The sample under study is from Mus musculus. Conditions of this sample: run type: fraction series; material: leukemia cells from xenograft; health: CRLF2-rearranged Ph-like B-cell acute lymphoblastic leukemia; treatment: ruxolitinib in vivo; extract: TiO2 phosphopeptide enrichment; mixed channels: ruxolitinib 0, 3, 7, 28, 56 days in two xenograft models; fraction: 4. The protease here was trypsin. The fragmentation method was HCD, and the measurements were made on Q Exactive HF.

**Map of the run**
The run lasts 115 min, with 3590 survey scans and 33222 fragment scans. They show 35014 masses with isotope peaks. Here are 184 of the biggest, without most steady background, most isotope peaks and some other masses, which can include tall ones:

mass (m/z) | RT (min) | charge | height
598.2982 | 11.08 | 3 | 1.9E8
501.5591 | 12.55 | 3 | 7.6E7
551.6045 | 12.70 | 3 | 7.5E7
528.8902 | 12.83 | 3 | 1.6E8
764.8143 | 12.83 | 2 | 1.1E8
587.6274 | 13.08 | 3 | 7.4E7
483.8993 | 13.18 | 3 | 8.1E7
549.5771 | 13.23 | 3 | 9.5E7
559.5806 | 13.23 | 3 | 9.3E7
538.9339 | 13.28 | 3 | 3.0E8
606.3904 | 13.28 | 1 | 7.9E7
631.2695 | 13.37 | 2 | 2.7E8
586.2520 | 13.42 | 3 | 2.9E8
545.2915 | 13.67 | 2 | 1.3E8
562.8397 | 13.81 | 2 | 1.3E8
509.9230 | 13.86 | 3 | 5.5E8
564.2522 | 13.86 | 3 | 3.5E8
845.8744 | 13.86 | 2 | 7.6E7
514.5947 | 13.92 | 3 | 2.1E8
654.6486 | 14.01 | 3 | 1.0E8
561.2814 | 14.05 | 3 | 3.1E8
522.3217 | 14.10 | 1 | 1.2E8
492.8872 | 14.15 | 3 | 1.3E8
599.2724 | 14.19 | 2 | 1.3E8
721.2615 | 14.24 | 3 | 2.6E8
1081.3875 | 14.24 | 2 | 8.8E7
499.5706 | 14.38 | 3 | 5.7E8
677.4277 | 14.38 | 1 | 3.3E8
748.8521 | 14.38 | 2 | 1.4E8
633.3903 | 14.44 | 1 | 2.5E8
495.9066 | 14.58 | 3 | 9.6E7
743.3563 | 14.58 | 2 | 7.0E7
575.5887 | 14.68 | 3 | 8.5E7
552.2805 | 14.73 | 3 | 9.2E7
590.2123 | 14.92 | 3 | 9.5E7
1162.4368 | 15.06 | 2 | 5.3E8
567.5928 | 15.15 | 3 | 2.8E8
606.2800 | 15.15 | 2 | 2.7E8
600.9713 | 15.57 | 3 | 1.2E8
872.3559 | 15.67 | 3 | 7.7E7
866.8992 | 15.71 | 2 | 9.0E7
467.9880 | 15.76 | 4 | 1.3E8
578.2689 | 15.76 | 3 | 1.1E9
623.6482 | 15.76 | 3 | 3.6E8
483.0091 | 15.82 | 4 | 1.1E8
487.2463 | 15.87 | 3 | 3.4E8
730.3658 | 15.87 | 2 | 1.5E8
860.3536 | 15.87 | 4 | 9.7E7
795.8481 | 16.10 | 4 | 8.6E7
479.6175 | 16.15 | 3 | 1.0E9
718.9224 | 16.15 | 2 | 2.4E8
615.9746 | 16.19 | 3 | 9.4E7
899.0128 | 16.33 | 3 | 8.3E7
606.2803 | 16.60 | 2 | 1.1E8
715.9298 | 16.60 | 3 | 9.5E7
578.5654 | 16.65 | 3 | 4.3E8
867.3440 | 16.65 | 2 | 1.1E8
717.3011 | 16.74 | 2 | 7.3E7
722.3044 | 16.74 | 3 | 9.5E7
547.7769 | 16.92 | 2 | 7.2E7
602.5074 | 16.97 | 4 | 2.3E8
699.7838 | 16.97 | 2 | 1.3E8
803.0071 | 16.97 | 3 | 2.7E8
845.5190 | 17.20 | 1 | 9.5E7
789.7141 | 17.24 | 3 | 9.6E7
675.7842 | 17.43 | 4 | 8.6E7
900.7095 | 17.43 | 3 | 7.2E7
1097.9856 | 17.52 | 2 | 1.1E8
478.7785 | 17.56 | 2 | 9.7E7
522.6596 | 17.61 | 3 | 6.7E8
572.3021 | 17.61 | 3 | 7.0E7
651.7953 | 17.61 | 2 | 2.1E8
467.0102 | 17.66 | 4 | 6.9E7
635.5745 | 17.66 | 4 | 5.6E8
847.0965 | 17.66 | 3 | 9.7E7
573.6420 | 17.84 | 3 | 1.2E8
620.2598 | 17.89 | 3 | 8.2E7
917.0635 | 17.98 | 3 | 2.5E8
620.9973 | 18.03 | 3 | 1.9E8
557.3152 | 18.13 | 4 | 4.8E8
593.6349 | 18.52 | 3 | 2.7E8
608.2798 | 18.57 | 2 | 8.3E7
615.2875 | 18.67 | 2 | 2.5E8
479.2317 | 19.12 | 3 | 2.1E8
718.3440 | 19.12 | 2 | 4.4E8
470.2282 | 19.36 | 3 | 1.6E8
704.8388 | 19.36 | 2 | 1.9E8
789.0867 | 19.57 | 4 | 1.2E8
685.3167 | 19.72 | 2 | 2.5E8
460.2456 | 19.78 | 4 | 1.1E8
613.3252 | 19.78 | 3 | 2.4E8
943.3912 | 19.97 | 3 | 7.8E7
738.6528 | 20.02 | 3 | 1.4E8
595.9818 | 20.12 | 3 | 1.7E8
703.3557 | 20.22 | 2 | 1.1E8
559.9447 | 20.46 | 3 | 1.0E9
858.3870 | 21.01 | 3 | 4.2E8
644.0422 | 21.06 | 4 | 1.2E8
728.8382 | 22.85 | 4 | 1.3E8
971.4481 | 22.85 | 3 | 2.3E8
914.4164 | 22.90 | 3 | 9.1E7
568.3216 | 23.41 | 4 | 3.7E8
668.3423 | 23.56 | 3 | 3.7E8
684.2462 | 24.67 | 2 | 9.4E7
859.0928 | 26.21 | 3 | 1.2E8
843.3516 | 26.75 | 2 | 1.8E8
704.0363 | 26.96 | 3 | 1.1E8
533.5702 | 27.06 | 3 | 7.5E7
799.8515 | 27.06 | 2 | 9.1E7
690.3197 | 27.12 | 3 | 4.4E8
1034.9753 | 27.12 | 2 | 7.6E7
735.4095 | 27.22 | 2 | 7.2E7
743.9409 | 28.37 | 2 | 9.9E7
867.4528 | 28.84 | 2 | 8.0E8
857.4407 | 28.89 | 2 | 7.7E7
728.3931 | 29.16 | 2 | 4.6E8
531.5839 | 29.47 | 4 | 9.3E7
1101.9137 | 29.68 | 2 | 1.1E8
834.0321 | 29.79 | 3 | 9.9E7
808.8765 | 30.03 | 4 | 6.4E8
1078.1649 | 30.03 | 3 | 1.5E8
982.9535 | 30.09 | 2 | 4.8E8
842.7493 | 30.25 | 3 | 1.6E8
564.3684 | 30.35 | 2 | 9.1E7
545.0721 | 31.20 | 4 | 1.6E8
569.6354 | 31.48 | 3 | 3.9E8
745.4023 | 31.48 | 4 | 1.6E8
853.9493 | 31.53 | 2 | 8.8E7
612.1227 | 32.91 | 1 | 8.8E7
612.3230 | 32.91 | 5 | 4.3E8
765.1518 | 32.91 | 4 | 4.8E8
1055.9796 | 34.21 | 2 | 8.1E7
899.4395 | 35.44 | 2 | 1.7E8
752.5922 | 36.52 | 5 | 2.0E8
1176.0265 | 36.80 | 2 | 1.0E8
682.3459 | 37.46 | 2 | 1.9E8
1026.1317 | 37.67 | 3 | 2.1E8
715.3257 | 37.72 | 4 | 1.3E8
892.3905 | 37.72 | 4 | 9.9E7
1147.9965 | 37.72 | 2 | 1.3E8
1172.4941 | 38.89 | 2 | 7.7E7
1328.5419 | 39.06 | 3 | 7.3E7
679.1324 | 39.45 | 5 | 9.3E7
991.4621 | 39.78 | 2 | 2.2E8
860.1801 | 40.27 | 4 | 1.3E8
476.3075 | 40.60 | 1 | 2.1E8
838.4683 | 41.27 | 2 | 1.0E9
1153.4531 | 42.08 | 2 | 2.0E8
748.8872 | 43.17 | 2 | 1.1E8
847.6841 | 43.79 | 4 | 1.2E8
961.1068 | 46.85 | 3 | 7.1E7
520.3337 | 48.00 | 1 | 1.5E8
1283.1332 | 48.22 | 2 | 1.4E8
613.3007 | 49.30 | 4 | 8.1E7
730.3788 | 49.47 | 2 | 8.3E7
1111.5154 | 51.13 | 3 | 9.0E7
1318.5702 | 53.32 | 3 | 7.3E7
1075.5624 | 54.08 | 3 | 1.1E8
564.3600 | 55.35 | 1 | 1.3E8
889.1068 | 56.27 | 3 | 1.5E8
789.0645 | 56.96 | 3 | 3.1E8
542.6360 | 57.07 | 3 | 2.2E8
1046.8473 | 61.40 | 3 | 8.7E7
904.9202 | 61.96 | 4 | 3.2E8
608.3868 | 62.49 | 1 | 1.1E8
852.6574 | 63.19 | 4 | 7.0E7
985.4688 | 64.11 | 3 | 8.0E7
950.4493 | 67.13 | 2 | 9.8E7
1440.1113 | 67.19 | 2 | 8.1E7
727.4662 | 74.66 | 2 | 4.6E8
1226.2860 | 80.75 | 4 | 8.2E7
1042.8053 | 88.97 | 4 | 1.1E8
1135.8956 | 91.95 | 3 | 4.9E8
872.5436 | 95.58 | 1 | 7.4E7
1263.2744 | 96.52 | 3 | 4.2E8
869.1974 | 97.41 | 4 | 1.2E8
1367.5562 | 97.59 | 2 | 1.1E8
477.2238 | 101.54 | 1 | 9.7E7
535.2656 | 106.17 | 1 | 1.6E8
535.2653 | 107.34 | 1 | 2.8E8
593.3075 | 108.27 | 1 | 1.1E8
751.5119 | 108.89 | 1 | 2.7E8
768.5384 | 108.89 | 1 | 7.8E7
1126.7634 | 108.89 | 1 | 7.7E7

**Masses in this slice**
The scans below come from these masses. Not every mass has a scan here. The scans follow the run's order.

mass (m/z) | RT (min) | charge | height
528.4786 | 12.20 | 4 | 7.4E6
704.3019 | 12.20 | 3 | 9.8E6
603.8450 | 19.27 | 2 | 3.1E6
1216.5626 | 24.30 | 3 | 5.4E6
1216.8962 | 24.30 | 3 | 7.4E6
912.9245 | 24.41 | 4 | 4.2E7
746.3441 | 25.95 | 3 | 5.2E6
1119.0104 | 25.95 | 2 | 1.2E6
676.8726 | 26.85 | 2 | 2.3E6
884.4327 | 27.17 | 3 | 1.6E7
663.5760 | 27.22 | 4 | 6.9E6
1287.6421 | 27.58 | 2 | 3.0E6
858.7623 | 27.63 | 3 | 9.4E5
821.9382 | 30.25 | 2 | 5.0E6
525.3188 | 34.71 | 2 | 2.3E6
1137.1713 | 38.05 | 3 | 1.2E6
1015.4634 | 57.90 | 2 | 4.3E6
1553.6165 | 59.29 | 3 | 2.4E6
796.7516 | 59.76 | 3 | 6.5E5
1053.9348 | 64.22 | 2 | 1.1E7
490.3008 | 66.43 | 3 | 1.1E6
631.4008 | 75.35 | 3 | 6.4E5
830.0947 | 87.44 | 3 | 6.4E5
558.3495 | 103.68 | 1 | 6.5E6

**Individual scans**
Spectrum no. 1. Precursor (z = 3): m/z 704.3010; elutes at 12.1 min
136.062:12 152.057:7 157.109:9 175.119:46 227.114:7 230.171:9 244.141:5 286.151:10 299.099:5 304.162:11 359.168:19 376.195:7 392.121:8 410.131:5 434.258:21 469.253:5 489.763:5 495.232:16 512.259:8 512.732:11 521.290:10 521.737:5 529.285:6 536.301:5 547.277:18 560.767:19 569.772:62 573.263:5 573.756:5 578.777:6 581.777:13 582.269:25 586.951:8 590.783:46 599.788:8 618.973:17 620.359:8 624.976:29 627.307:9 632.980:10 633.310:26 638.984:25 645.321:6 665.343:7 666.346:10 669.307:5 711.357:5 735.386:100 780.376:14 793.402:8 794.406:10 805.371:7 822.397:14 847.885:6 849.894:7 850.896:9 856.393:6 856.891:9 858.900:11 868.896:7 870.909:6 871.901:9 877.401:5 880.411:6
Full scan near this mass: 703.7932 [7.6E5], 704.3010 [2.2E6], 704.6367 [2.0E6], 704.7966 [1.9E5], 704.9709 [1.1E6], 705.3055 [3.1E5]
Rank 1: (tmtpro)-ESVDSRDS(ph)SHS(ph)RER
Est. probability: 0.55
Other contenders: (tmtpro)-ESVDSRDSS(ph)HS(ph)RER (prob. 0.30); (tmtpro)-ESVDSRDS(ph)S(ph)HSRER (prob. 0.10)
Interpreted peaks (top candidate): 157.109 y1-H2O, 175.119 y1, 286.151 y2-H2O, 304.162 y2, 359.168 internal DSR, 434.258 b1, 489.763 b6++, 521.290 b2, 529.285 y4-H3PO4, 547.277 b7++, 620.359 b3, 666.346 y5-H3PO4, 735.386 b4

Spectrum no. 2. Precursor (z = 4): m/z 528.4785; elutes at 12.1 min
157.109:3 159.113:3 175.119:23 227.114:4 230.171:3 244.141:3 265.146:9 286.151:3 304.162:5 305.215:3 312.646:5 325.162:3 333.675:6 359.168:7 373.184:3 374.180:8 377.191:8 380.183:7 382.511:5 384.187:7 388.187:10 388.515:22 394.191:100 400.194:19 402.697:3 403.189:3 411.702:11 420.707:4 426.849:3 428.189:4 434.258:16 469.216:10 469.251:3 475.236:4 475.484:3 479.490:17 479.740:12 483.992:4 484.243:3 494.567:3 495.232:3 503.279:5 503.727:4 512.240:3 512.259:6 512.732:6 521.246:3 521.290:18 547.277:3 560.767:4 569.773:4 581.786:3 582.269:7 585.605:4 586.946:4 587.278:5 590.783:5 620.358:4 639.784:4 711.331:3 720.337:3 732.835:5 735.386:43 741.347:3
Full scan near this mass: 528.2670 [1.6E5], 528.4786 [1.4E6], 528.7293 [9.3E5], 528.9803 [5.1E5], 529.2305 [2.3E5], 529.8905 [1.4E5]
Rank 1: (tmtpro)-ESVDSRDS(ph)SHS(ph)RER
Est. probability: 0.55
Other contenders: (tmtpro)-ESVDS(ph)RDSSHS(ph)RER (prob. 0.30); (tmtpro)-ESVDSRDSS(ph)HS(ph)RER (prob. 0.05)
Interpreted peaks (top candidate): 157.109 y1-H2O, 175.119 y1, 265.146 y4-H3PO4++, 286.151 y2-H2O, 304.162 y2, 305.215 tag ion, 333.675 y5-H3PO4++, 359.168 internal DSR, 377.191 y6-H3PO4++, 434.258 b1, 503.279 b2-H2O, 521.290 b2, 547.277 b7++, 581.786 b8-H3PO4++, 620.358 b3, 735.386 b4

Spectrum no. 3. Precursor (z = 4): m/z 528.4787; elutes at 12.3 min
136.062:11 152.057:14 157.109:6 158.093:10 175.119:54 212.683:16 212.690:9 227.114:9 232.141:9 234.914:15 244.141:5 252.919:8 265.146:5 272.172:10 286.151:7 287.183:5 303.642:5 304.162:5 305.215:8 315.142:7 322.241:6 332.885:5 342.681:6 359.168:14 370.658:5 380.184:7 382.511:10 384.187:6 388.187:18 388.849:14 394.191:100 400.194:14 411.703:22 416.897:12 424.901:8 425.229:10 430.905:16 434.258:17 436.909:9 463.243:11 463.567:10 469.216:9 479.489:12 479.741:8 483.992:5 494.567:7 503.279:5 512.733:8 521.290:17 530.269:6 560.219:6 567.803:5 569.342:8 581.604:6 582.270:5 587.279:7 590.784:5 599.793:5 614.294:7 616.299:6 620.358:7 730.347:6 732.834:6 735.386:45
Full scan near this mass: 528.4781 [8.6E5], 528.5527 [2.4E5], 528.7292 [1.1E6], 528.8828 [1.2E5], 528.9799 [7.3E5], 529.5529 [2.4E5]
Rank 1: (tmtpro)-ESVDSRDS(ph)S(ph)HSRER
Est. probability: 0.45
Other contenders: (tmtpro)-ESVDS(ph)RDSS(ph)HSRER (prob. 0.20); (tmtpro)-ESVDS(ph)RDS(ph)SHSRER (prob. 0.20); (tmtpro)-ESVDSRDS(ph)SHS(ph)RER (prob. 0.05)
Interpreted peaks (top candidate): 157.109 y1-H2O, 158.093 y1-NH3, 175.119 y1, 265.146 y4-H2O++, 286.151 y2-H2O, 304.162 y2, 305.215 tag ion, 342.681 y5++, 359.168 internal DSR, 434.258 b1, 503.279 b2-H2O, 521.290 b2, 530.269 y4-NH3, 620.358 b3, 735.386 b4

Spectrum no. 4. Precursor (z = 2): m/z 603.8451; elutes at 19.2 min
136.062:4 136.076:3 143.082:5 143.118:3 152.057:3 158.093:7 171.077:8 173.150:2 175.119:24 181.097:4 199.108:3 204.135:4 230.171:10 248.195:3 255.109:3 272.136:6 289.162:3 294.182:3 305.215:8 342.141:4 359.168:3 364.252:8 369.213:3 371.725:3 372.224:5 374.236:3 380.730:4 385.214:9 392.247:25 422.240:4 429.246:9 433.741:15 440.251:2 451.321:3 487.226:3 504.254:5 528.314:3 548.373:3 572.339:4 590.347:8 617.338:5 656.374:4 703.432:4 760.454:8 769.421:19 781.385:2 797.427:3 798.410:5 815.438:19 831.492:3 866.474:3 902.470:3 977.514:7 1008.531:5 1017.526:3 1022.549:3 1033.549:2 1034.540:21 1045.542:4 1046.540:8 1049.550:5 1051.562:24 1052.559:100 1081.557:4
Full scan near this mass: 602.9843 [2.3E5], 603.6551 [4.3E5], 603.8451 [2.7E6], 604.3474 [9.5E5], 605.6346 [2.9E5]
Rank 1: (tmtpro)-SPTLGASNR
Est. probability: 0.99
Interpreted peaks: 158.093 y1-NH3, 175.119 y1, 272.136 y2-NH3, 289.162 y2, 305.215 tag ion, 359.168 y3-NH3, 364.252 a1, 369.213 internal PTLG, 392.247 b1, 440.251 internal PTLGA, 487.226 y5-NH3, 504.254 y5, 572.339 b3-H2O, 590.347 b3, 617.338 y6, 703.432 b4, 760.454 b5, 797.427 y8-H2O, 798.410 y8-NH3, 815.438 y8, 831.492 b6

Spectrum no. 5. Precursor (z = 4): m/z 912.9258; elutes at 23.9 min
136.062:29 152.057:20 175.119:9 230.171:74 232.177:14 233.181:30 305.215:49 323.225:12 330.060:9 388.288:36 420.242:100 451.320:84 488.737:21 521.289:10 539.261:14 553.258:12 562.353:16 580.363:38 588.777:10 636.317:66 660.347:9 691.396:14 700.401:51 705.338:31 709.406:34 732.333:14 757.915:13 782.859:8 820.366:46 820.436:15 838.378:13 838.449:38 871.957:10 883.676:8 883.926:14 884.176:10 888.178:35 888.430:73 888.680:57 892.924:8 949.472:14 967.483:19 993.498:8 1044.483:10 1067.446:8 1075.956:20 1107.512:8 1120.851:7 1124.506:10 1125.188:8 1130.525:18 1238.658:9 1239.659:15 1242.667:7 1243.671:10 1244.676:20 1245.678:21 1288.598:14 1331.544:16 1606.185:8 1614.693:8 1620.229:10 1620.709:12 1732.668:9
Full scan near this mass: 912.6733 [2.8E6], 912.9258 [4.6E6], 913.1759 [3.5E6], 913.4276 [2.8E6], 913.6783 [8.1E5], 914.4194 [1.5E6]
Rank 1: (tmtpro)-DTDS(ph)DREAGTETGGENNDK(tmtpro)EEEEK(tmtpro) as its M+1 isotope
Est. probability: 0.99
Interpreted peaks: 305.215 tag ion, 420.242 b1, 451.320 y1, 488.737 b6-H3PO4++, 521.289 b2, 553.258 b7-H3PO4++, 562.353 y2-H2O, 580.363 y2, 588.777 b8-H3PO4++, 636.317 b3, 691.396 y3-H2O, 700.401 y6++, 705.338 b4-H3PO4, 709.406 y3, 732.333 b11-H3PO4++, 757.915 y7++, 782.859 b12-H3PO4++, 820.366 b5-H3PO4, 820.436 y4-H2O, 838.449 y4, 871.957 y9++, 888.178 parent-H3PO4++++, 888.430 parent-H3PO4++++ 13C, 888.680 parent-H3PO4++++ 13C2, 967.483 y5, 993.498 y12++, 1075.956 b18-H3PO4++, 1331.544 b9

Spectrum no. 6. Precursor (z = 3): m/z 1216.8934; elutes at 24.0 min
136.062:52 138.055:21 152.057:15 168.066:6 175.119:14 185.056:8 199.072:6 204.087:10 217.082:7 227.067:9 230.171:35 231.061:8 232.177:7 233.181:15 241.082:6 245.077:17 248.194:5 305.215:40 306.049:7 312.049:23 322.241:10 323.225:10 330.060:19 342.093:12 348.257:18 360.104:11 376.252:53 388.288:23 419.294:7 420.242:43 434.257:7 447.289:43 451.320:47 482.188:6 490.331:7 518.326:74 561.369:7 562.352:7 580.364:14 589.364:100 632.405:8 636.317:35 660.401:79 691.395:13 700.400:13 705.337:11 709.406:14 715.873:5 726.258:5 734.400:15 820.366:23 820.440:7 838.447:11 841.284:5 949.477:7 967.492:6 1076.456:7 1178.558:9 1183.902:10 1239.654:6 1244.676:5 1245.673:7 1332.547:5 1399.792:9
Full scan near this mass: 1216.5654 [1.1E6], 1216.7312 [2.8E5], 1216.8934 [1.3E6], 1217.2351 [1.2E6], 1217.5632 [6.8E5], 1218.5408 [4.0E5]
Rank 1: (tmtpro)-DTDS(ph)DREAGTETGGENNDK(tmtpro)EEEEK(tmtpro) as its M+1 isotope
Est. probability: 0.35
Other contenders: (tmtpro)-DTDS(ph)DREAGTETGGENN(deam)DK(tmtpro)EEEEK(tmtpro) (prob. 0.25); (tmtpro)-DTDS(ph)DREAGTETGGEN(deam)NDK(tmtpro)EEEEK(tmtpro) (prob. 0.20); another sequence or form (prob. 0.20)
Interpreted peaks (top candidate): 305.215 tag ion, 420.242 b1, 451.320 y1, 562.352 y2-H2O, 580.364 y2, 636.317 b3, 691.395 y3-H2O, 700.400 y6++, 705.337 b4-H3PO4, 709.406 y3, 820.366 b5-H3PO4, 820.440 y4-H2O, 838.447 y4, 949.477 y5-H2O, 967.492 y5, 1183.902 parent-H3PO4+++, 1399.792 y6

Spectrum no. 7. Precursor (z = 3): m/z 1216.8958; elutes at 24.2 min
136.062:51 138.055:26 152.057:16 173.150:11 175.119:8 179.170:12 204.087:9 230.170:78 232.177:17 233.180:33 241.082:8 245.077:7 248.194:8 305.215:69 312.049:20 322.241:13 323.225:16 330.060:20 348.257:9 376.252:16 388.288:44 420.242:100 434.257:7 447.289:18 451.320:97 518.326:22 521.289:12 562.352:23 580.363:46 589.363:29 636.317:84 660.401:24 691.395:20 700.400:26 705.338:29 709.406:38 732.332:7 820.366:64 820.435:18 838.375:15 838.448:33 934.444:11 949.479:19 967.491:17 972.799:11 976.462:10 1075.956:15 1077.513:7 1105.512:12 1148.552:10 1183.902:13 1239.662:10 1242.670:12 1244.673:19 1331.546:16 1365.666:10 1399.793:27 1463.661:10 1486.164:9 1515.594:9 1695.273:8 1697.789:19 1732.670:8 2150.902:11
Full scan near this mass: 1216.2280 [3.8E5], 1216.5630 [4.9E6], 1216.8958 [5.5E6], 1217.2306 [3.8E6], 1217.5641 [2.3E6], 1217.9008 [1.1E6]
Rank 1: (tmtpro)-DTDS(ph)DREAGTETGGENNDK(tmtpro)EEEEK(tmtpro) as its M+1 isotope
Est. probability: 0.75
Other contenders: (tmtpro)-DTDSDREAGT(ph)ETGGENNDK(tmtpro)EEEEK(tmtpro) as its M+1 isotope (prob. 0.25)
Interpreted peaks (top candidate): 305.215 tag ion, 420.242 b1, 451.320 y1, 521.289 b2, 562.352 y2-H2O, 580.363 y2, 636.317 b3, 691.395 y3-H2O, 700.400 y6++, 705.338 b4-H3PO4, 709.406 y3, 732.332 b11-H3PO4++, 820.366 b5-H3PO4, 820.435 y4-H2O, 838.448 y4, 949.479 y5-H2O, 967.491 y5, 976.462 b6-H3PO4, 1075.956 b18-H3PO4++, 1105.512 b7-H3PO4, 1183.902 parent-H3PO4+++, 1331.546 b9, 1365.666 y19++, 1399.793 y6, 1463.661 b11-H3PO4, 2150.902 b18-H3PO4

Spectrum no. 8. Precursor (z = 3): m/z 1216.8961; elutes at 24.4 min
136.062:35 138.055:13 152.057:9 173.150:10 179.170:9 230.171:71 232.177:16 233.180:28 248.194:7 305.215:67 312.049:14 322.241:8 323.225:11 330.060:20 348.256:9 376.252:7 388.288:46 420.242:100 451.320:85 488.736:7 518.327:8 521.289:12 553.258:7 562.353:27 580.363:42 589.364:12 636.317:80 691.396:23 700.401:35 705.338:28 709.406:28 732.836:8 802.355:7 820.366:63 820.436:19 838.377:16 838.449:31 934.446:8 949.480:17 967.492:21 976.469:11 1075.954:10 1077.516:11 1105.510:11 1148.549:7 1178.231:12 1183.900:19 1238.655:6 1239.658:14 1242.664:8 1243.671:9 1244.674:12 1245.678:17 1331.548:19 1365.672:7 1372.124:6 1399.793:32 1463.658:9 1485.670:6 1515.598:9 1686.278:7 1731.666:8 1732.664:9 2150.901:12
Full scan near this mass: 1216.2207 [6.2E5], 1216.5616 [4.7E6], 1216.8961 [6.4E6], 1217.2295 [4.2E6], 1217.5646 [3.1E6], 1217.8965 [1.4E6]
Rank 1: (tmtpro)-DTDS(ph)DREAGTETGGENNDK(tmtpro)EEEEK(tmtpro) as its M+1 isotope
Est. probability: 0.98
Interpreted peaks: 305.215 tag ion, 420.242 b1, 451.320 y1, 488.736 b6-H3PO4++, 521.289 b2, 553.258 b7-H3PO4++, 562.353 y2-H2O, 580.363 y2, 636.317 b3, 691.396 y3-H2O, 700.401 y6++, 705.338 b4-H3PO4, 709.406 y3, 820.366 b5-H3PO4, 820.436 y4-H2O, 838.449 y4, 949.480 y5-H2O, 967.492 y5, 976.469 b6-H3PO4, 1075.954 b18-H3PO4++, 1105.510 b7-H3PO4, 1183.900 parent-H3PO4+++, 1331.548 b9, 1365.672 y19++, 1399.793 y6, 1463.658 b11-H3PO4, 1485.670 b22-H3PO4++, 2150.901 b18-H3PO4

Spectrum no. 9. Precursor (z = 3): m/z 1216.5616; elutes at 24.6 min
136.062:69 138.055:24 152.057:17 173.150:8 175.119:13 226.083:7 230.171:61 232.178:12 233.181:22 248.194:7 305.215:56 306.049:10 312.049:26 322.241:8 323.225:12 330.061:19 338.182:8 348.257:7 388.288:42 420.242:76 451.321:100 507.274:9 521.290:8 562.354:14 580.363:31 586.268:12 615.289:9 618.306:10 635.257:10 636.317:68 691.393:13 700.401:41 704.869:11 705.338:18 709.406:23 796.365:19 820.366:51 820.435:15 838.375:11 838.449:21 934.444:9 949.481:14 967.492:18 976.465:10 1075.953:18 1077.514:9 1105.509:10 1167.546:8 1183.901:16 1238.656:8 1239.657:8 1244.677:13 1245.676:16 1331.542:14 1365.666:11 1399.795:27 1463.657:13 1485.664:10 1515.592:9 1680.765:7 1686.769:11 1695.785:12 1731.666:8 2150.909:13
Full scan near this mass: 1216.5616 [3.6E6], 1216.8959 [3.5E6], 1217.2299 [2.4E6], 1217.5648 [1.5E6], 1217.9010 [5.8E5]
Rank 1: (tmtpro)-DTDS(ph)DREAGTETGGENNDK(tmtpro)EEEEK(tmtpro)
Est. probability: 0.75
Other contenders: (tmtpro)-DTDSDREAGT(ph)ETGGENNDK(tmtpro)EEEEK(tmtpro) (prob. 0.15); (tmtpro)-DTDSDREAGTET(ph)GGENNDK(tmtpro)EEEEK(tmtpro) (prob. 0.10)
Interpreted peaks (top candidate): 305.215 tag ion, 420.242 b1, 451.321 y1, 521.290 b2, 562.354 y2-H2O, 580.363 y2, 618.306 b3-H2O, 636.317 b3, 691.393 y3-H2O, 700.401 y6++, 705.338 b4-H3PO4, 709.406 y3, 820.366 b5-H3PO4, 820.435 y4-H2O, 838.449 y4, 949.481 y5-H2O, 967.492 y5, 976.465 b6-H3PO4, 1075.953 b18-H3PO4++, 1105.509 b7-H3PO4, 1183.901 parent-H3PO4+++, 1331.542 b9, 1365.666 y19++, 1399.795 y6, 1463.657 b11-H3PO4, 1485.664 b22-H3PO4++, 2150.909 b18-H3PO4

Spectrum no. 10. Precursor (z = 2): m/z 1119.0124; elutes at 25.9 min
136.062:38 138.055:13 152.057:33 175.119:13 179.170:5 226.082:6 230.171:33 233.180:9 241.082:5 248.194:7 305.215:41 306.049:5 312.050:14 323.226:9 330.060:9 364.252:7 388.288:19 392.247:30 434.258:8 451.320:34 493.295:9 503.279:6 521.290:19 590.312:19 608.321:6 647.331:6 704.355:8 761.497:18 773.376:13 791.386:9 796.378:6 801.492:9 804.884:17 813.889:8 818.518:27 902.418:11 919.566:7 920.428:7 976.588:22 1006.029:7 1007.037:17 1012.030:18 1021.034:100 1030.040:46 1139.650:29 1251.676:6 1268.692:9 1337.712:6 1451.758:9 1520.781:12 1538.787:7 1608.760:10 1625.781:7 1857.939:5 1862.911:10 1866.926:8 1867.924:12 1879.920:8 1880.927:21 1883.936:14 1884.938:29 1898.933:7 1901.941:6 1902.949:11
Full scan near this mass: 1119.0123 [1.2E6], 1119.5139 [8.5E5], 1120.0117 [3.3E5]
Rank 1: (tmtpro)-SES(ph)GGS(ph)EYGTGPGRK(tmtpro)
Est. probability: 0.98
Interpreted peaks: 305.215 tag ion, 364.252 a1, 392.247 b1, 451.320 y1, 493.295 a2, 503.279 b2-H2O, 521.290 b2, 590.312 b3-H3PO4, 647.331 b4-H3PO4, 704.355 b5-H3PO4, 761.497 y4, 801.492 y5-NH3, 818.518 y5, 919.566 y6, 976.588 y7, 1139.650 y8, 1251.676 y9-NH3, 1268.692 y9, 1337.712 y10-H3PO4, 1451.758 y12-H3PO4

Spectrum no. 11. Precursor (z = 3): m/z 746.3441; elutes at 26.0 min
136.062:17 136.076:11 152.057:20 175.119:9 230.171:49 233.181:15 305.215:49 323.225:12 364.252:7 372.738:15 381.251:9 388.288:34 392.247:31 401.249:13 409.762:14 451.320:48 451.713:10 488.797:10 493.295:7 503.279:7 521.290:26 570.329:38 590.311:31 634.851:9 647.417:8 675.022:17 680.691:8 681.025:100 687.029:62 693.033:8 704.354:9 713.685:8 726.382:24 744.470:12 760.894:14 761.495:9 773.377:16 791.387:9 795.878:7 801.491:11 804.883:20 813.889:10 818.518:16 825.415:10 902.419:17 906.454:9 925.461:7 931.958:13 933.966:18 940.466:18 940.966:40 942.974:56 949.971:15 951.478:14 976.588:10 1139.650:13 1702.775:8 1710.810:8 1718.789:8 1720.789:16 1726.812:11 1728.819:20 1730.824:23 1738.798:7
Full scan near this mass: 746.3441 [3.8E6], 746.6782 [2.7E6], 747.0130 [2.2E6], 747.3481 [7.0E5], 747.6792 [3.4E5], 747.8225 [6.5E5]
Same neutral mass as scan 10, in a different charge state and at about the same time. Shared peaks include scan 10's b1, b2, y1, y4, y5, y7 and y8.
Rank 1: (tmtpro)-SES(ph)GGS(ph)EYGTGPGRK(tmtpro)
Est. probability: 0.99
Interpreted peaks: 136.076 imm. Y, 305.215 tag ion, 364.252 a1, 372.738 y4-NH3++, 381.251 y4++, 392.247 b1, 401.249 y5-NH3++, 409.762 y5++, 451.320 y1, 488.797 y7++, 493.295 a2, 503.279 b2-H2O, 521.290 b2, 570.329 y8++, 590.311 b3-H3PO4, 634.851 y9++, 647.417 y3-NH3, 704.354 b5-H3PO4, 713.685 parent-H3PO4+++, 726.382 y12-H3PO4++, 744.470 y4-NH3, 761.495 y4, 801.491 y5-NH3, 818.518 y5, 976.588 y7, 1139.650 y8

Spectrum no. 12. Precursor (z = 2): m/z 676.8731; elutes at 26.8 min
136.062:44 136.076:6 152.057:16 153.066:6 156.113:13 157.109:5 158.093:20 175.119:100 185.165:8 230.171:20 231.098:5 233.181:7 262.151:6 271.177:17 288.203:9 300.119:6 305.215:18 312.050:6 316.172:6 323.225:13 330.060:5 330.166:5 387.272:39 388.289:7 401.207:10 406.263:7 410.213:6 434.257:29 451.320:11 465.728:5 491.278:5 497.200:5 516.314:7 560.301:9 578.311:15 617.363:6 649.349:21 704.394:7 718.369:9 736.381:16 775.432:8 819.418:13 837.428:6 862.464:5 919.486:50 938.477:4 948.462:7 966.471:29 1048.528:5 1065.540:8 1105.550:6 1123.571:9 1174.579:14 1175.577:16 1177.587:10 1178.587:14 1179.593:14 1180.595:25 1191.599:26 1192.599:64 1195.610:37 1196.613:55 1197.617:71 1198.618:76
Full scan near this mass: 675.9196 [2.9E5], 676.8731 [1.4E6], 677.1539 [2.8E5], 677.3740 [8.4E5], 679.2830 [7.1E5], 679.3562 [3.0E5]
Rank 1: (tmtpro)-EGSASTEVLR
Est. probability: 0.99
Interpreted peaks: 157.109 y1-H2O, 158.093 y1-NH3, 175.119 y1, 271.177 y2-NH3, 288.203 y2, 305.215 tag ion, 330.166 internal TEV, 387.272 y3, 406.263 a1, 434.257 b1, 491.278 b2, 516.314 y4, 560.301 b3-H2O, 578.311 b3, 617.363 y5, 649.349 b4, 704.394 y6, 718.369 b5-H2O, 736.381 b5, 775.432 y7, 819.418 b6-H2O, 837.428 b6, 862.464 y8, 919.486 y9, 938.477 a7, 948.462 b7-H2O, 966.471 b7, 1065.540 b8

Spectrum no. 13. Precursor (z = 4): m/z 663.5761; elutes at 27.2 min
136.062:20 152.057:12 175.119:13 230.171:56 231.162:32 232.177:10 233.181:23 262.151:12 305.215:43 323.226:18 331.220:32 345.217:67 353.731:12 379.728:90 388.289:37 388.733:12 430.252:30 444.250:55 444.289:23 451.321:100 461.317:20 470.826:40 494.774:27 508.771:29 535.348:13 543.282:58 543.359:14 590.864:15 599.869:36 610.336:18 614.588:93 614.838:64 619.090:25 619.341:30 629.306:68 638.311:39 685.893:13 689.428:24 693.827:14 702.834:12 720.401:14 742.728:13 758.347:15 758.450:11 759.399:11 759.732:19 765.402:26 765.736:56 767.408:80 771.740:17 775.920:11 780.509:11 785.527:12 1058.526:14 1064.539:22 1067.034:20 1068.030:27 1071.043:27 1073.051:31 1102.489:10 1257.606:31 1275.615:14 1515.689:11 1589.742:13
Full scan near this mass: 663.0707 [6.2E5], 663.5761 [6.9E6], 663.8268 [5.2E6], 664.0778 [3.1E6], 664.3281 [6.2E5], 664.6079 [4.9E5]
Rank 1: (tmtpro)-RVES(ph)EES(ph)GDEEGK(tmtpro)K(tmtpro)
Est. probability: 0.99
Interpreted peaks: 231.162 b1++, 305.215 tag ion, 345.217 b3++, 379.728 b4-H3PO4++, 444.250 b5-H3PO4++, 451.321 y1, 461.317 b1, 470.826 y3++, 508.771 b6-H3PO4++, 535.348 y4++, 543.359 b2-NH3, 590.864 y5-H2O++, 599.869 y5++, 685.893 y7++, 689.428 b3, 720.401 y8-H3PO4++, 758.450 b4-H3PO4

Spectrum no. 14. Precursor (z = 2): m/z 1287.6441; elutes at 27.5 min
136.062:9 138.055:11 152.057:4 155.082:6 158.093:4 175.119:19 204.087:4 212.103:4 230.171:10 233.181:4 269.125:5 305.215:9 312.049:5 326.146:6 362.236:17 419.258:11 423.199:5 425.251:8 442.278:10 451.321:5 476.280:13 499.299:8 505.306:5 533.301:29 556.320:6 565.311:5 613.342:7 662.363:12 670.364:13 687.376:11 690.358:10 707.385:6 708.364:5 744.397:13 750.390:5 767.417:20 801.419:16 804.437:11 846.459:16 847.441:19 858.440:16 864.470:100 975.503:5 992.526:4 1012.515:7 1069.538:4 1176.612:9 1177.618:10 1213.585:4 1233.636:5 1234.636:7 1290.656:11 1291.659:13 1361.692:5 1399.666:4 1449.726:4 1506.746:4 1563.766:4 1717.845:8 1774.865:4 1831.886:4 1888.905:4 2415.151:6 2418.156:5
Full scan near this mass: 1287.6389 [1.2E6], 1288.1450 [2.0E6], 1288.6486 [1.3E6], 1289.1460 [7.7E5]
Rank 1: (tmtpro)-GGGPGGGGPGGGGASGGPSQPPGGGGPGIR
Est. probability: 0.95
Interpreted peaks: 155.082 internal GP, 158.093 y1-NH3, 175.119 y1, 212.103 internal GGP, 269.125 internal GGPG, 305.215 tag ion, 326.146 internal PGGGG, 362.236 b1, 419.258 b2, 423.199 internal PGGGGP, 425.251 y4-NH3, 442.278 y4, 476.280 b3, 499.299 y5, 556.320 y6, 613.342 y7, 670.364 y8, 687.376 b6, 744.397 b7, 750.390 y9-NH3, 767.417 y9, 801.419 b8, 847.441 y10-NH3, 864.470 y10, 975.503 y11-NH3, 992.526 y11, 1012.515 b11, 1069.538 b12, 1176.612 y13, 1177.618 y13 13C, 1233.636 y14, 1234.636 y14 13C, 1290.656 y15, 1291.659 y15 13C

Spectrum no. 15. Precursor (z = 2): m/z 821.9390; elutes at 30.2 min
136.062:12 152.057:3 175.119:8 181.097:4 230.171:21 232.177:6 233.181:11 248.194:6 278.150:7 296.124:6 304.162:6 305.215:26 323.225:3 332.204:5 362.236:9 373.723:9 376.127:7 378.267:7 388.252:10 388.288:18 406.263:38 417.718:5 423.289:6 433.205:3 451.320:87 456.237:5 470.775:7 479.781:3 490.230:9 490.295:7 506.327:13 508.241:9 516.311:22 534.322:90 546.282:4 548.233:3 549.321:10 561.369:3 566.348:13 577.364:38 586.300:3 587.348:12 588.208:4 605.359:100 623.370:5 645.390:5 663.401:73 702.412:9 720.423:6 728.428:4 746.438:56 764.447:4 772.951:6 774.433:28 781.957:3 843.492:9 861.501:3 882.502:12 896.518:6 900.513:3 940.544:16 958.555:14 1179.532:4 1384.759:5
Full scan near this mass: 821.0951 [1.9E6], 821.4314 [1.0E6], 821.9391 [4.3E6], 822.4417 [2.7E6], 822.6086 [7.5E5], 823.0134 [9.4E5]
Rank 1: (tmtpro)-TQAPPT(ph)PDK(tmtpro)
Est. probability: 0.99
Interpreted peaks: 305.215 tag ion, 373.723 y4-H3PO4++, 376.127 internal PPT(ph), 378.267 a1, 406.263 b1, 451.320 y1, 470.775 y6-H3PO4++, 506.327 a2, 516.311 b2-H2O, 534.322 b2, 546.282 y7-H2O++, 549.321 y2-NH3, 566.348 y2, 577.364 a3, 587.348 b3-H2O, 588.208 internal PPT(ph)PD, 605.359 b3, 645.390 y3-H2O, 663.401 y3, 702.412 b4, 746.438 y4-H3PO4, 772.951 parent-H3PO4++, 843.492 y5-H3PO4, 882.502 b6-H3PO4, 940.544 y6-H3PO4

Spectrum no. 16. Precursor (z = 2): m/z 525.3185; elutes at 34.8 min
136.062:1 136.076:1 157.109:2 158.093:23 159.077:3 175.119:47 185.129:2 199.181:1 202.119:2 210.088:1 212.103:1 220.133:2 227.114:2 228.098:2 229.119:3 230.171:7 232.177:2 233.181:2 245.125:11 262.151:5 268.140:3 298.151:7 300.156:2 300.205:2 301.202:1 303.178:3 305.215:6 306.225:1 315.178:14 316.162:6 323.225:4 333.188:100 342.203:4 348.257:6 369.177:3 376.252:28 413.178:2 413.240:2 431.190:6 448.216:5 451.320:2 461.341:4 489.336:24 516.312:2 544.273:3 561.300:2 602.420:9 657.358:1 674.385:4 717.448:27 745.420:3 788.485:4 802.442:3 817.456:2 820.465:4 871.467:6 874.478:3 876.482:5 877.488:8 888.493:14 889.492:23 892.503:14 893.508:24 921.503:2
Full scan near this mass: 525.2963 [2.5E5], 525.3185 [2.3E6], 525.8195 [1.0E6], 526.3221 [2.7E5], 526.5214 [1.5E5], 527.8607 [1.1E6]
Rank 1: (tmtpro)-AILDASR
Est. probability: 0.99
Interpreted peaks: 157.109 y1-H2O, 158.093 y1-NH3, 159.077 internal AS, 175.119 y1, 229.119 internal LD, 245.125 y2-NH3, 262.151 y2, 300.156 internal LDA, 305.215 tag ion, 315.178 y3-H2O, 316.162 y3-NH3, 333.188 y3, 342.203 internal ILD, 348.257 a1, 376.252 b1, 413.240 internal ILDA, 431.190 y4-NH3, 448.216 y4, 461.341 a2, 489.336 b2, 516.312 parent-H2O++, 544.273 y5-NH3, 561.300 y5, 602.420 b3, 657.358 y6-NH3, 674.385 y6, 717.448 b4, 788.485 b5

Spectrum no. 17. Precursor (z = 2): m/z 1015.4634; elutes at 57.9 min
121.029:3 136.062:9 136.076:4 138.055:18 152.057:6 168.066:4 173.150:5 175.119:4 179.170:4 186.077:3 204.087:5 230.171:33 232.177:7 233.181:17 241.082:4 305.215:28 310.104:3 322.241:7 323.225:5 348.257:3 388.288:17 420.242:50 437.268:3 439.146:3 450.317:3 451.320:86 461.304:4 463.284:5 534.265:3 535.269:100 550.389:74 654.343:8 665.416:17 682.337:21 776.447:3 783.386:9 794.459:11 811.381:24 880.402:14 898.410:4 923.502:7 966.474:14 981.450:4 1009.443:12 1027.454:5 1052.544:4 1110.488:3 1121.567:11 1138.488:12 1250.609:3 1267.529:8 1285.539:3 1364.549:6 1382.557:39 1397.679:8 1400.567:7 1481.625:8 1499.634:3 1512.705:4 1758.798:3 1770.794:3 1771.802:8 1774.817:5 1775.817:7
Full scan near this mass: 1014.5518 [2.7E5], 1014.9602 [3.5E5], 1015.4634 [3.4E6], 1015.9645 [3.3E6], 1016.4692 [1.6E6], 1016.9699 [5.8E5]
Rank 1: (tmtpro)-DDFES(ph)EEEDVK(tmtpro)
Est. probability: 0.99
Interpreted peaks: 305.215 tag ion, 420.242 b1, 451.320 y1, 535.269 b2, 550.389 y2, 654.343 a3, 665.416 y3, 682.337 b3, 776.447 y4-H2O, 783.386 a4, 794.459 y4, 811.381 b4, 880.402 b5-H3PO4, 923.502 y5, 966.474 parent-H3PO4++, 1009.443 b6-H3PO4, 1052.544 y6, 1121.567 y7-H3PO4, 1138.488 b7-H3PO4, 1250.609 y8-H3PO4, 1267.529 b8-H3PO4, 1382.557 b9-H3PO4, 1397.679 y9-H3PO4, 1481.625 b10-H3PO4, 1512.705 y10-H3PO4

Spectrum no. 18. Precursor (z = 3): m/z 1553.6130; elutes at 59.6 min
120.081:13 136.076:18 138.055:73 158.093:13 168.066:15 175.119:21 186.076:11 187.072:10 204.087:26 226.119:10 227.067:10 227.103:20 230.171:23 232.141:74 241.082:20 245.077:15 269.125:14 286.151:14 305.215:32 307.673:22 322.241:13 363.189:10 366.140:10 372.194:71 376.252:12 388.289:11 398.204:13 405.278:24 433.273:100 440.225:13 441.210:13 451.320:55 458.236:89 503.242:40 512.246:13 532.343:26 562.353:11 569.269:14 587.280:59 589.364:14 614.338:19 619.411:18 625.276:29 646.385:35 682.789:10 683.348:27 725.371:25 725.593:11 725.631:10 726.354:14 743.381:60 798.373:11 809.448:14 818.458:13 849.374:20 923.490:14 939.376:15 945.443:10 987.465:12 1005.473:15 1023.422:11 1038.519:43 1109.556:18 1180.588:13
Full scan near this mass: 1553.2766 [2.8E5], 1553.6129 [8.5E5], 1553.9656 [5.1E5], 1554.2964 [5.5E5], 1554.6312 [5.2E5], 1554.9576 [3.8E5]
Rank 1: (tmtpro)-QVNYNDAAQEDQDNQS(ph)EYSVGS(ph)EEEDEDFDERPEGR as its M+1 isotope
Est. probability: 0.35
Other contenders: (tmtpro)-QVNYNDAAQEDQDNQSEYS(ph)VGS(ph)EEEDEDFDERPEGR as its M+1 isotope (prob. 0.30); (tmtpro)-QVNYNDAAQEDQDNQSEY(ph)SVGS(ph)EEEDEDFDERPEGR as its M+1 isotope (prob. 0.15); (tmtpro)-QVNYNDAAQEDQDNQS(ph)EYS(ph)VGSEEEDEDFDERPEGR as its M+1 isotope (prob. 0.05); another sequence or form (prob. 0.15)
Interpreted peaks (top candidate): 120.081 imm. F, 136.076 imm. Y, 158.093 y1-NH3, 175.119 y1, 187.072 internal DA, 227.067 internal ED-H2O, 227.103 internal PE, 232.141 y2, 245.077 internal ED, 286.151 internal ER, 305.215 tag ion, 307.673 y5++, 363.189 y6-H2O++, 372.194 y6++, 405.278 a1, 433.273 b1, 440.225 y4-H2O, 441.210 y4-NH3, 458.236 y4, 503.242 y8++, 512.246 internal ERPE, 532.343 b2, 614.338 y5, 625.276 y10++, 646.385 b3, 682.789 y11++, 725.371 y6-H2O, 726.354 y6-NH3, 743.381 y6, 809.448 b4, 923.490 b5, 939.376 y16-H3PO4++, 987.465 y8-H2O, 1005.473 y8, 1038.519 b6, 1109.556 b7, 1180.588 b8

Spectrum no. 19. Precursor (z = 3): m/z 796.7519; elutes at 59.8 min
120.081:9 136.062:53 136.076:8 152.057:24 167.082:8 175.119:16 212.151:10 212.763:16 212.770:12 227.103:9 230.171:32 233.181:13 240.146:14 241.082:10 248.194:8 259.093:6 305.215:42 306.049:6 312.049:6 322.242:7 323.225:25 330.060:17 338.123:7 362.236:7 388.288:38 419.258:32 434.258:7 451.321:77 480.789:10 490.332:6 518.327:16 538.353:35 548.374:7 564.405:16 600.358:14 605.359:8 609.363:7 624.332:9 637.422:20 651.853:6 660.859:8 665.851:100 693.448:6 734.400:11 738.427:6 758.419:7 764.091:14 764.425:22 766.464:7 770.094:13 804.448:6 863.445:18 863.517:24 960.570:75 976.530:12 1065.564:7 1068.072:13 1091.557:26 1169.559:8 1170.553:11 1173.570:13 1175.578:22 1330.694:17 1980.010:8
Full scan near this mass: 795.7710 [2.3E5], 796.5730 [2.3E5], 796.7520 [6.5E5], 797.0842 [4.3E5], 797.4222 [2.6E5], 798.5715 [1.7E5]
Rank 1: (tmtpro)-NVSEELDRT(ph)PPEVSK(tmtpro)
Est. probability: 0.99
Interpreted peaks: 227.103 internal PE, 241.082 internal EE-H2O, 259.093 internal EE, 305.215 tag ion, 338.123 internal RT(ph), 419.258 b1, 451.321 y1, 480.789 y6++, 490.332 a2, 518.327 b2, 538.353 y2, 600.358 y8-H3PO4++, 605.359 b3, 624.332 b8++, 637.422 y3, 665.851 b9-H3PO4++, 734.400 b4, 764.091 parent-H3PO4+++, 764.425 parent-H3PO4+++ 13C, 766.464 y4, 863.445 b5, 863.517 y5, 960.570 y6, 976.530 b6, 1091.557 b7, 1330.694 b9-H3PO4

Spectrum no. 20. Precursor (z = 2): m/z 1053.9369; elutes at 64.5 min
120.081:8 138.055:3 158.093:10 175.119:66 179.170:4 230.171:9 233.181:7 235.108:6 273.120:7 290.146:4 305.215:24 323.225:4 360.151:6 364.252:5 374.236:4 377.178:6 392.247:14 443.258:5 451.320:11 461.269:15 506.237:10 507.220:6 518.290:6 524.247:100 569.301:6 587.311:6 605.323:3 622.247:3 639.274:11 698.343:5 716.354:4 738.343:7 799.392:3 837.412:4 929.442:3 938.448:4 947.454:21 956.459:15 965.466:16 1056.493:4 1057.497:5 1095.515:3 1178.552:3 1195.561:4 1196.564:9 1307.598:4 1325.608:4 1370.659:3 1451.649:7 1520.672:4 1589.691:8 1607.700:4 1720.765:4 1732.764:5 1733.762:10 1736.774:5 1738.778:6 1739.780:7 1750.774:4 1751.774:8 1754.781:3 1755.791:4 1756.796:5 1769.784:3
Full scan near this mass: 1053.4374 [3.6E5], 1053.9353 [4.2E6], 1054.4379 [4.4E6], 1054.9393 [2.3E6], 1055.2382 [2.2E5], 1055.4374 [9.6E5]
Rank 1: (tmtpro)-SS(ph)GS(ph)ETEQVVDFSDR
Est. probability: 0.65
Other contenders: (tmtpro)-SS(ph)GSET(ph)EQVVDFSDR (prob. 0.25)
Interpreted peaks (top candidate): 120.081 imm. F, 158.093 y1-NH3, 175.119 y1, 235.108 internal FS, 273.120 y2-NH3, 290.146 y2, 305.215 tag ion, 360.151 y3-NH3, 364.252 a1, 377.178 y3, 392.247 b1, 461.269 b2-H3PO4, 506.237 y4-H2O, 507.220 y4-NH3, 518.290 b3-H3PO4, 524.247 y4, 622.247 y5-NH3, 639.274 y5, 738.343 y6, 837.412 y7, 947.454 y8-H2O, 965.466 y8, 1195.561 y10

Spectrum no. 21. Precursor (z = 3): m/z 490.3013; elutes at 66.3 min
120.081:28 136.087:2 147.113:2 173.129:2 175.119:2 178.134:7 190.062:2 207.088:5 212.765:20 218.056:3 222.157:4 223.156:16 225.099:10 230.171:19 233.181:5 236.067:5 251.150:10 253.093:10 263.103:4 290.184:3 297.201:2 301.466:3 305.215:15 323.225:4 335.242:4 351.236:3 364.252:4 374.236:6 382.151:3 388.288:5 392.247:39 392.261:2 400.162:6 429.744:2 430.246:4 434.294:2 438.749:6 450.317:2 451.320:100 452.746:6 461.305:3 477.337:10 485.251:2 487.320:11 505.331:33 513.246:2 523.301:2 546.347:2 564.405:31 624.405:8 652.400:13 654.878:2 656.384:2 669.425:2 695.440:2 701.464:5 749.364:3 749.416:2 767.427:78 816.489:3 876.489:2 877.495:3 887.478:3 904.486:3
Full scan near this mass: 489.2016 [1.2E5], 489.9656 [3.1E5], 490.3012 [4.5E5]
Rank 1: no reliable match
Some peaks fit a peptide that may have been co-isolated: (tmtpro)-SIFDHIK(tmtpro)/3 at m/z 489.97, with 451.320 y1, 505.331 b2, 564.405 y2, 652.400 b3, 701.464 y3, 767.427 b4, 816.489 y4, 904.486 b5

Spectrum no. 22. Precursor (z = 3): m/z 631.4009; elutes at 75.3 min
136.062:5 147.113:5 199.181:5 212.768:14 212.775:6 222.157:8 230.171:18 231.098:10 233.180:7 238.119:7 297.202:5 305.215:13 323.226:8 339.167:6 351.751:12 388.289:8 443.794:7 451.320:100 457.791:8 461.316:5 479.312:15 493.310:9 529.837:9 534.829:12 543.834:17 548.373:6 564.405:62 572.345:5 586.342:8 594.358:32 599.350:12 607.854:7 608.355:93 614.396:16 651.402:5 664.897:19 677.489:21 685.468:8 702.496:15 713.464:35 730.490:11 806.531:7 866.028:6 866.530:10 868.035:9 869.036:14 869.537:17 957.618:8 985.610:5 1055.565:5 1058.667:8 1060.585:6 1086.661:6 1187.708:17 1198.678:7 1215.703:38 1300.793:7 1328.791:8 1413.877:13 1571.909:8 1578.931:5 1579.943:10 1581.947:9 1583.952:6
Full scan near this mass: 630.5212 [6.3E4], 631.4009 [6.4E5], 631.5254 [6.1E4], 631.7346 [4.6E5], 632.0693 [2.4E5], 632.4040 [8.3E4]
Rank 1: (tmtpro)-RIGVPSATEIIK(tmtpro)
Est. probability: 0.99
Interpreted peaks: 231.098 internal TE, 305.215 tag ion, 451.320 y1, 457.791 b6++, 461.316 b1, 493.310 b7++, 534.829 b8-H2O++, 543.834 b8++, 564.405 y2, 599.350 b9-H2O++, 608.355 b9++, 614.396 b3-NH3, 664.897 b10++, 677.489 y3, 702.496 a4, 713.464 b4-NH3, 730.490 b4, 806.531 y4, 957.618 a7, 985.610 b7, 1058.667 a8, 1086.661 b8, 1187.708 a9, 1198.678 b9-NH3, 1215.703 b9, 1300.793 y10-H2O, 1328.791 b10, 1413.877 y11-H2O

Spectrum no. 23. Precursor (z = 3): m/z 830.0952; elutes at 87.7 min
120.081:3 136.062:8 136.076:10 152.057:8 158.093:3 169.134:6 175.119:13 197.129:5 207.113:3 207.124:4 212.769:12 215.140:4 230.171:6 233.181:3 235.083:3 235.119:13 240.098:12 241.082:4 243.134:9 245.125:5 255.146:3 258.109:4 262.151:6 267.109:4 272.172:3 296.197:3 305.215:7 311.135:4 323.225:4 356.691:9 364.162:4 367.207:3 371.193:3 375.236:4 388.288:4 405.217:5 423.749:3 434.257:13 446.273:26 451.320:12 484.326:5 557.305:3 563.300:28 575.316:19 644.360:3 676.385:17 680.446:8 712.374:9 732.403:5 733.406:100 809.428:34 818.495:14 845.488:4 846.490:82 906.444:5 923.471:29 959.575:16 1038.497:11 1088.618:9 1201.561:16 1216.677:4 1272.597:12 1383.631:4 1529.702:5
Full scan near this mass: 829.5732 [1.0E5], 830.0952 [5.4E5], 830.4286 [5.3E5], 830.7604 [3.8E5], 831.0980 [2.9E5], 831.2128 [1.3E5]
Rank 1: (tmtpro)-EELGLIEQAYDNPHEALSR
Est. probability: 0.99
Interpreted peaks: 136.076 imm. Y, 158.093 y1-NH3, 175.119 y1, 207.124 internal PH-CO, 215.140 internal EL-CO, 235.119 internal PH, 240.098 internal EQ-H2O, 243.134 internal EL, 245.125 y2-NH3, 258.109 internal EQ, 262.151 y2, 267.109 internal HE, 305.215 tag ion, 356.691 y6++, 364.162 internal PHE, 371.193 internal IEQ, 375.236 y3, 405.217 y7++, 434.257 b1, 446.273 y4, 557.305 y5-H2O, 563.300 b2, 575.316 y5, 676.385 b3, 712.374 y6, 733.406 b4, 809.428 y7, 818.495 a5, 846.490 b5, 906.444 y8-NH3, 923.471 y8, 959.575 b6, 1038.497 y9, 1088.618 b7, 1201.561 y10, 1216.677 b8, 1272.597 y11, 1383.631 y12-NH3, 1529.702 y13

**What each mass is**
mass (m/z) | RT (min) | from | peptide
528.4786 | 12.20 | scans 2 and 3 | (tmtpro)-ESVDSRDS(ph)SHS(ph)RER (site uncertain)
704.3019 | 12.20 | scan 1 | (tmtpro)-ESVDSRDS(ph)SHS(ph)RER (site uncertain)
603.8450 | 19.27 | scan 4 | (tmtpro)-SPTLGASNR
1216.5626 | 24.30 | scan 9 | (tmtpro)-DTDS(ph)DREAGTETGGENNDK(tmtpro)EEEEK(tmtpro) (site uncertain)
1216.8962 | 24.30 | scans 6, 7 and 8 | (tmtpro)-DTDS(ph)DREAGTETGGENNDK(tmtpro)EEEEK(tmtpro) as its M+1 isotope
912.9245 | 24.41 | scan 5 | (tmtpro)-DTDS(ph)DREAGTETGGENNDK(tmtpro)EEEEK(tmtpro) as its M+1 isotope
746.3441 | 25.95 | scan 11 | (tmtpro)-SES(ph)GGS(ph)EYGTGPGRK(tmtpro)
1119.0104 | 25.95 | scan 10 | (tmtpro)-SES(ph)GGS(ph)EYGTGPGRK(tmtpro)
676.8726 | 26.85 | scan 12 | (tmtpro)-EGSASTEVLR
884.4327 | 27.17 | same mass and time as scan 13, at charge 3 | (tmtpro)-RVES(ph)EES(ph)GDEEGK(tmtpro)K(tmtpro)
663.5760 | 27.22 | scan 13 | (tmtpro)-RVES(ph)EES(ph)GDEEGK(tmtpro)K(tmtpro)
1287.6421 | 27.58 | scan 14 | (tmtpro)-GGGPGGGGPGGGGASGGPSQPPGGGGPGIR
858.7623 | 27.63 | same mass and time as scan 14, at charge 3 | (tmtpro)-GGGPGGGGPGGGGASGGPSQPPGGGGPGIR
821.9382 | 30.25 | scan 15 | (tmtpro)-TQAPPT(ph)PDK(tmtpro)
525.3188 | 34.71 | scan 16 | (tmtpro)-AILDASR
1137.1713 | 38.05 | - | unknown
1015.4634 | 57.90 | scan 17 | (tmtpro)-DDFES(ph)EEEDVK(tmtpro)
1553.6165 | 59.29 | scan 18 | (tmtpro)-QVNYNDAAQEDQDNQS(ph)EYSVGS(ph)EEEDEDFDERPEGR as its M+1 isotope (only a guess)
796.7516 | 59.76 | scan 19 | (tmtpro)-NVSEELDRT(ph)PPEVSK(tmtpro)
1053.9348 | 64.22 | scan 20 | (tmtpro)-SS(ph)GS(ph)ETEQVVDFSDR (site uncertain)
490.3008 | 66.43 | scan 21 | unknown
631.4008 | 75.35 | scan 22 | (tmtpro)-RIGVPSATEIIK(tmtpro)
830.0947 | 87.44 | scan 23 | (tmtpro)-EELGLIEQAYDNPHEALSR
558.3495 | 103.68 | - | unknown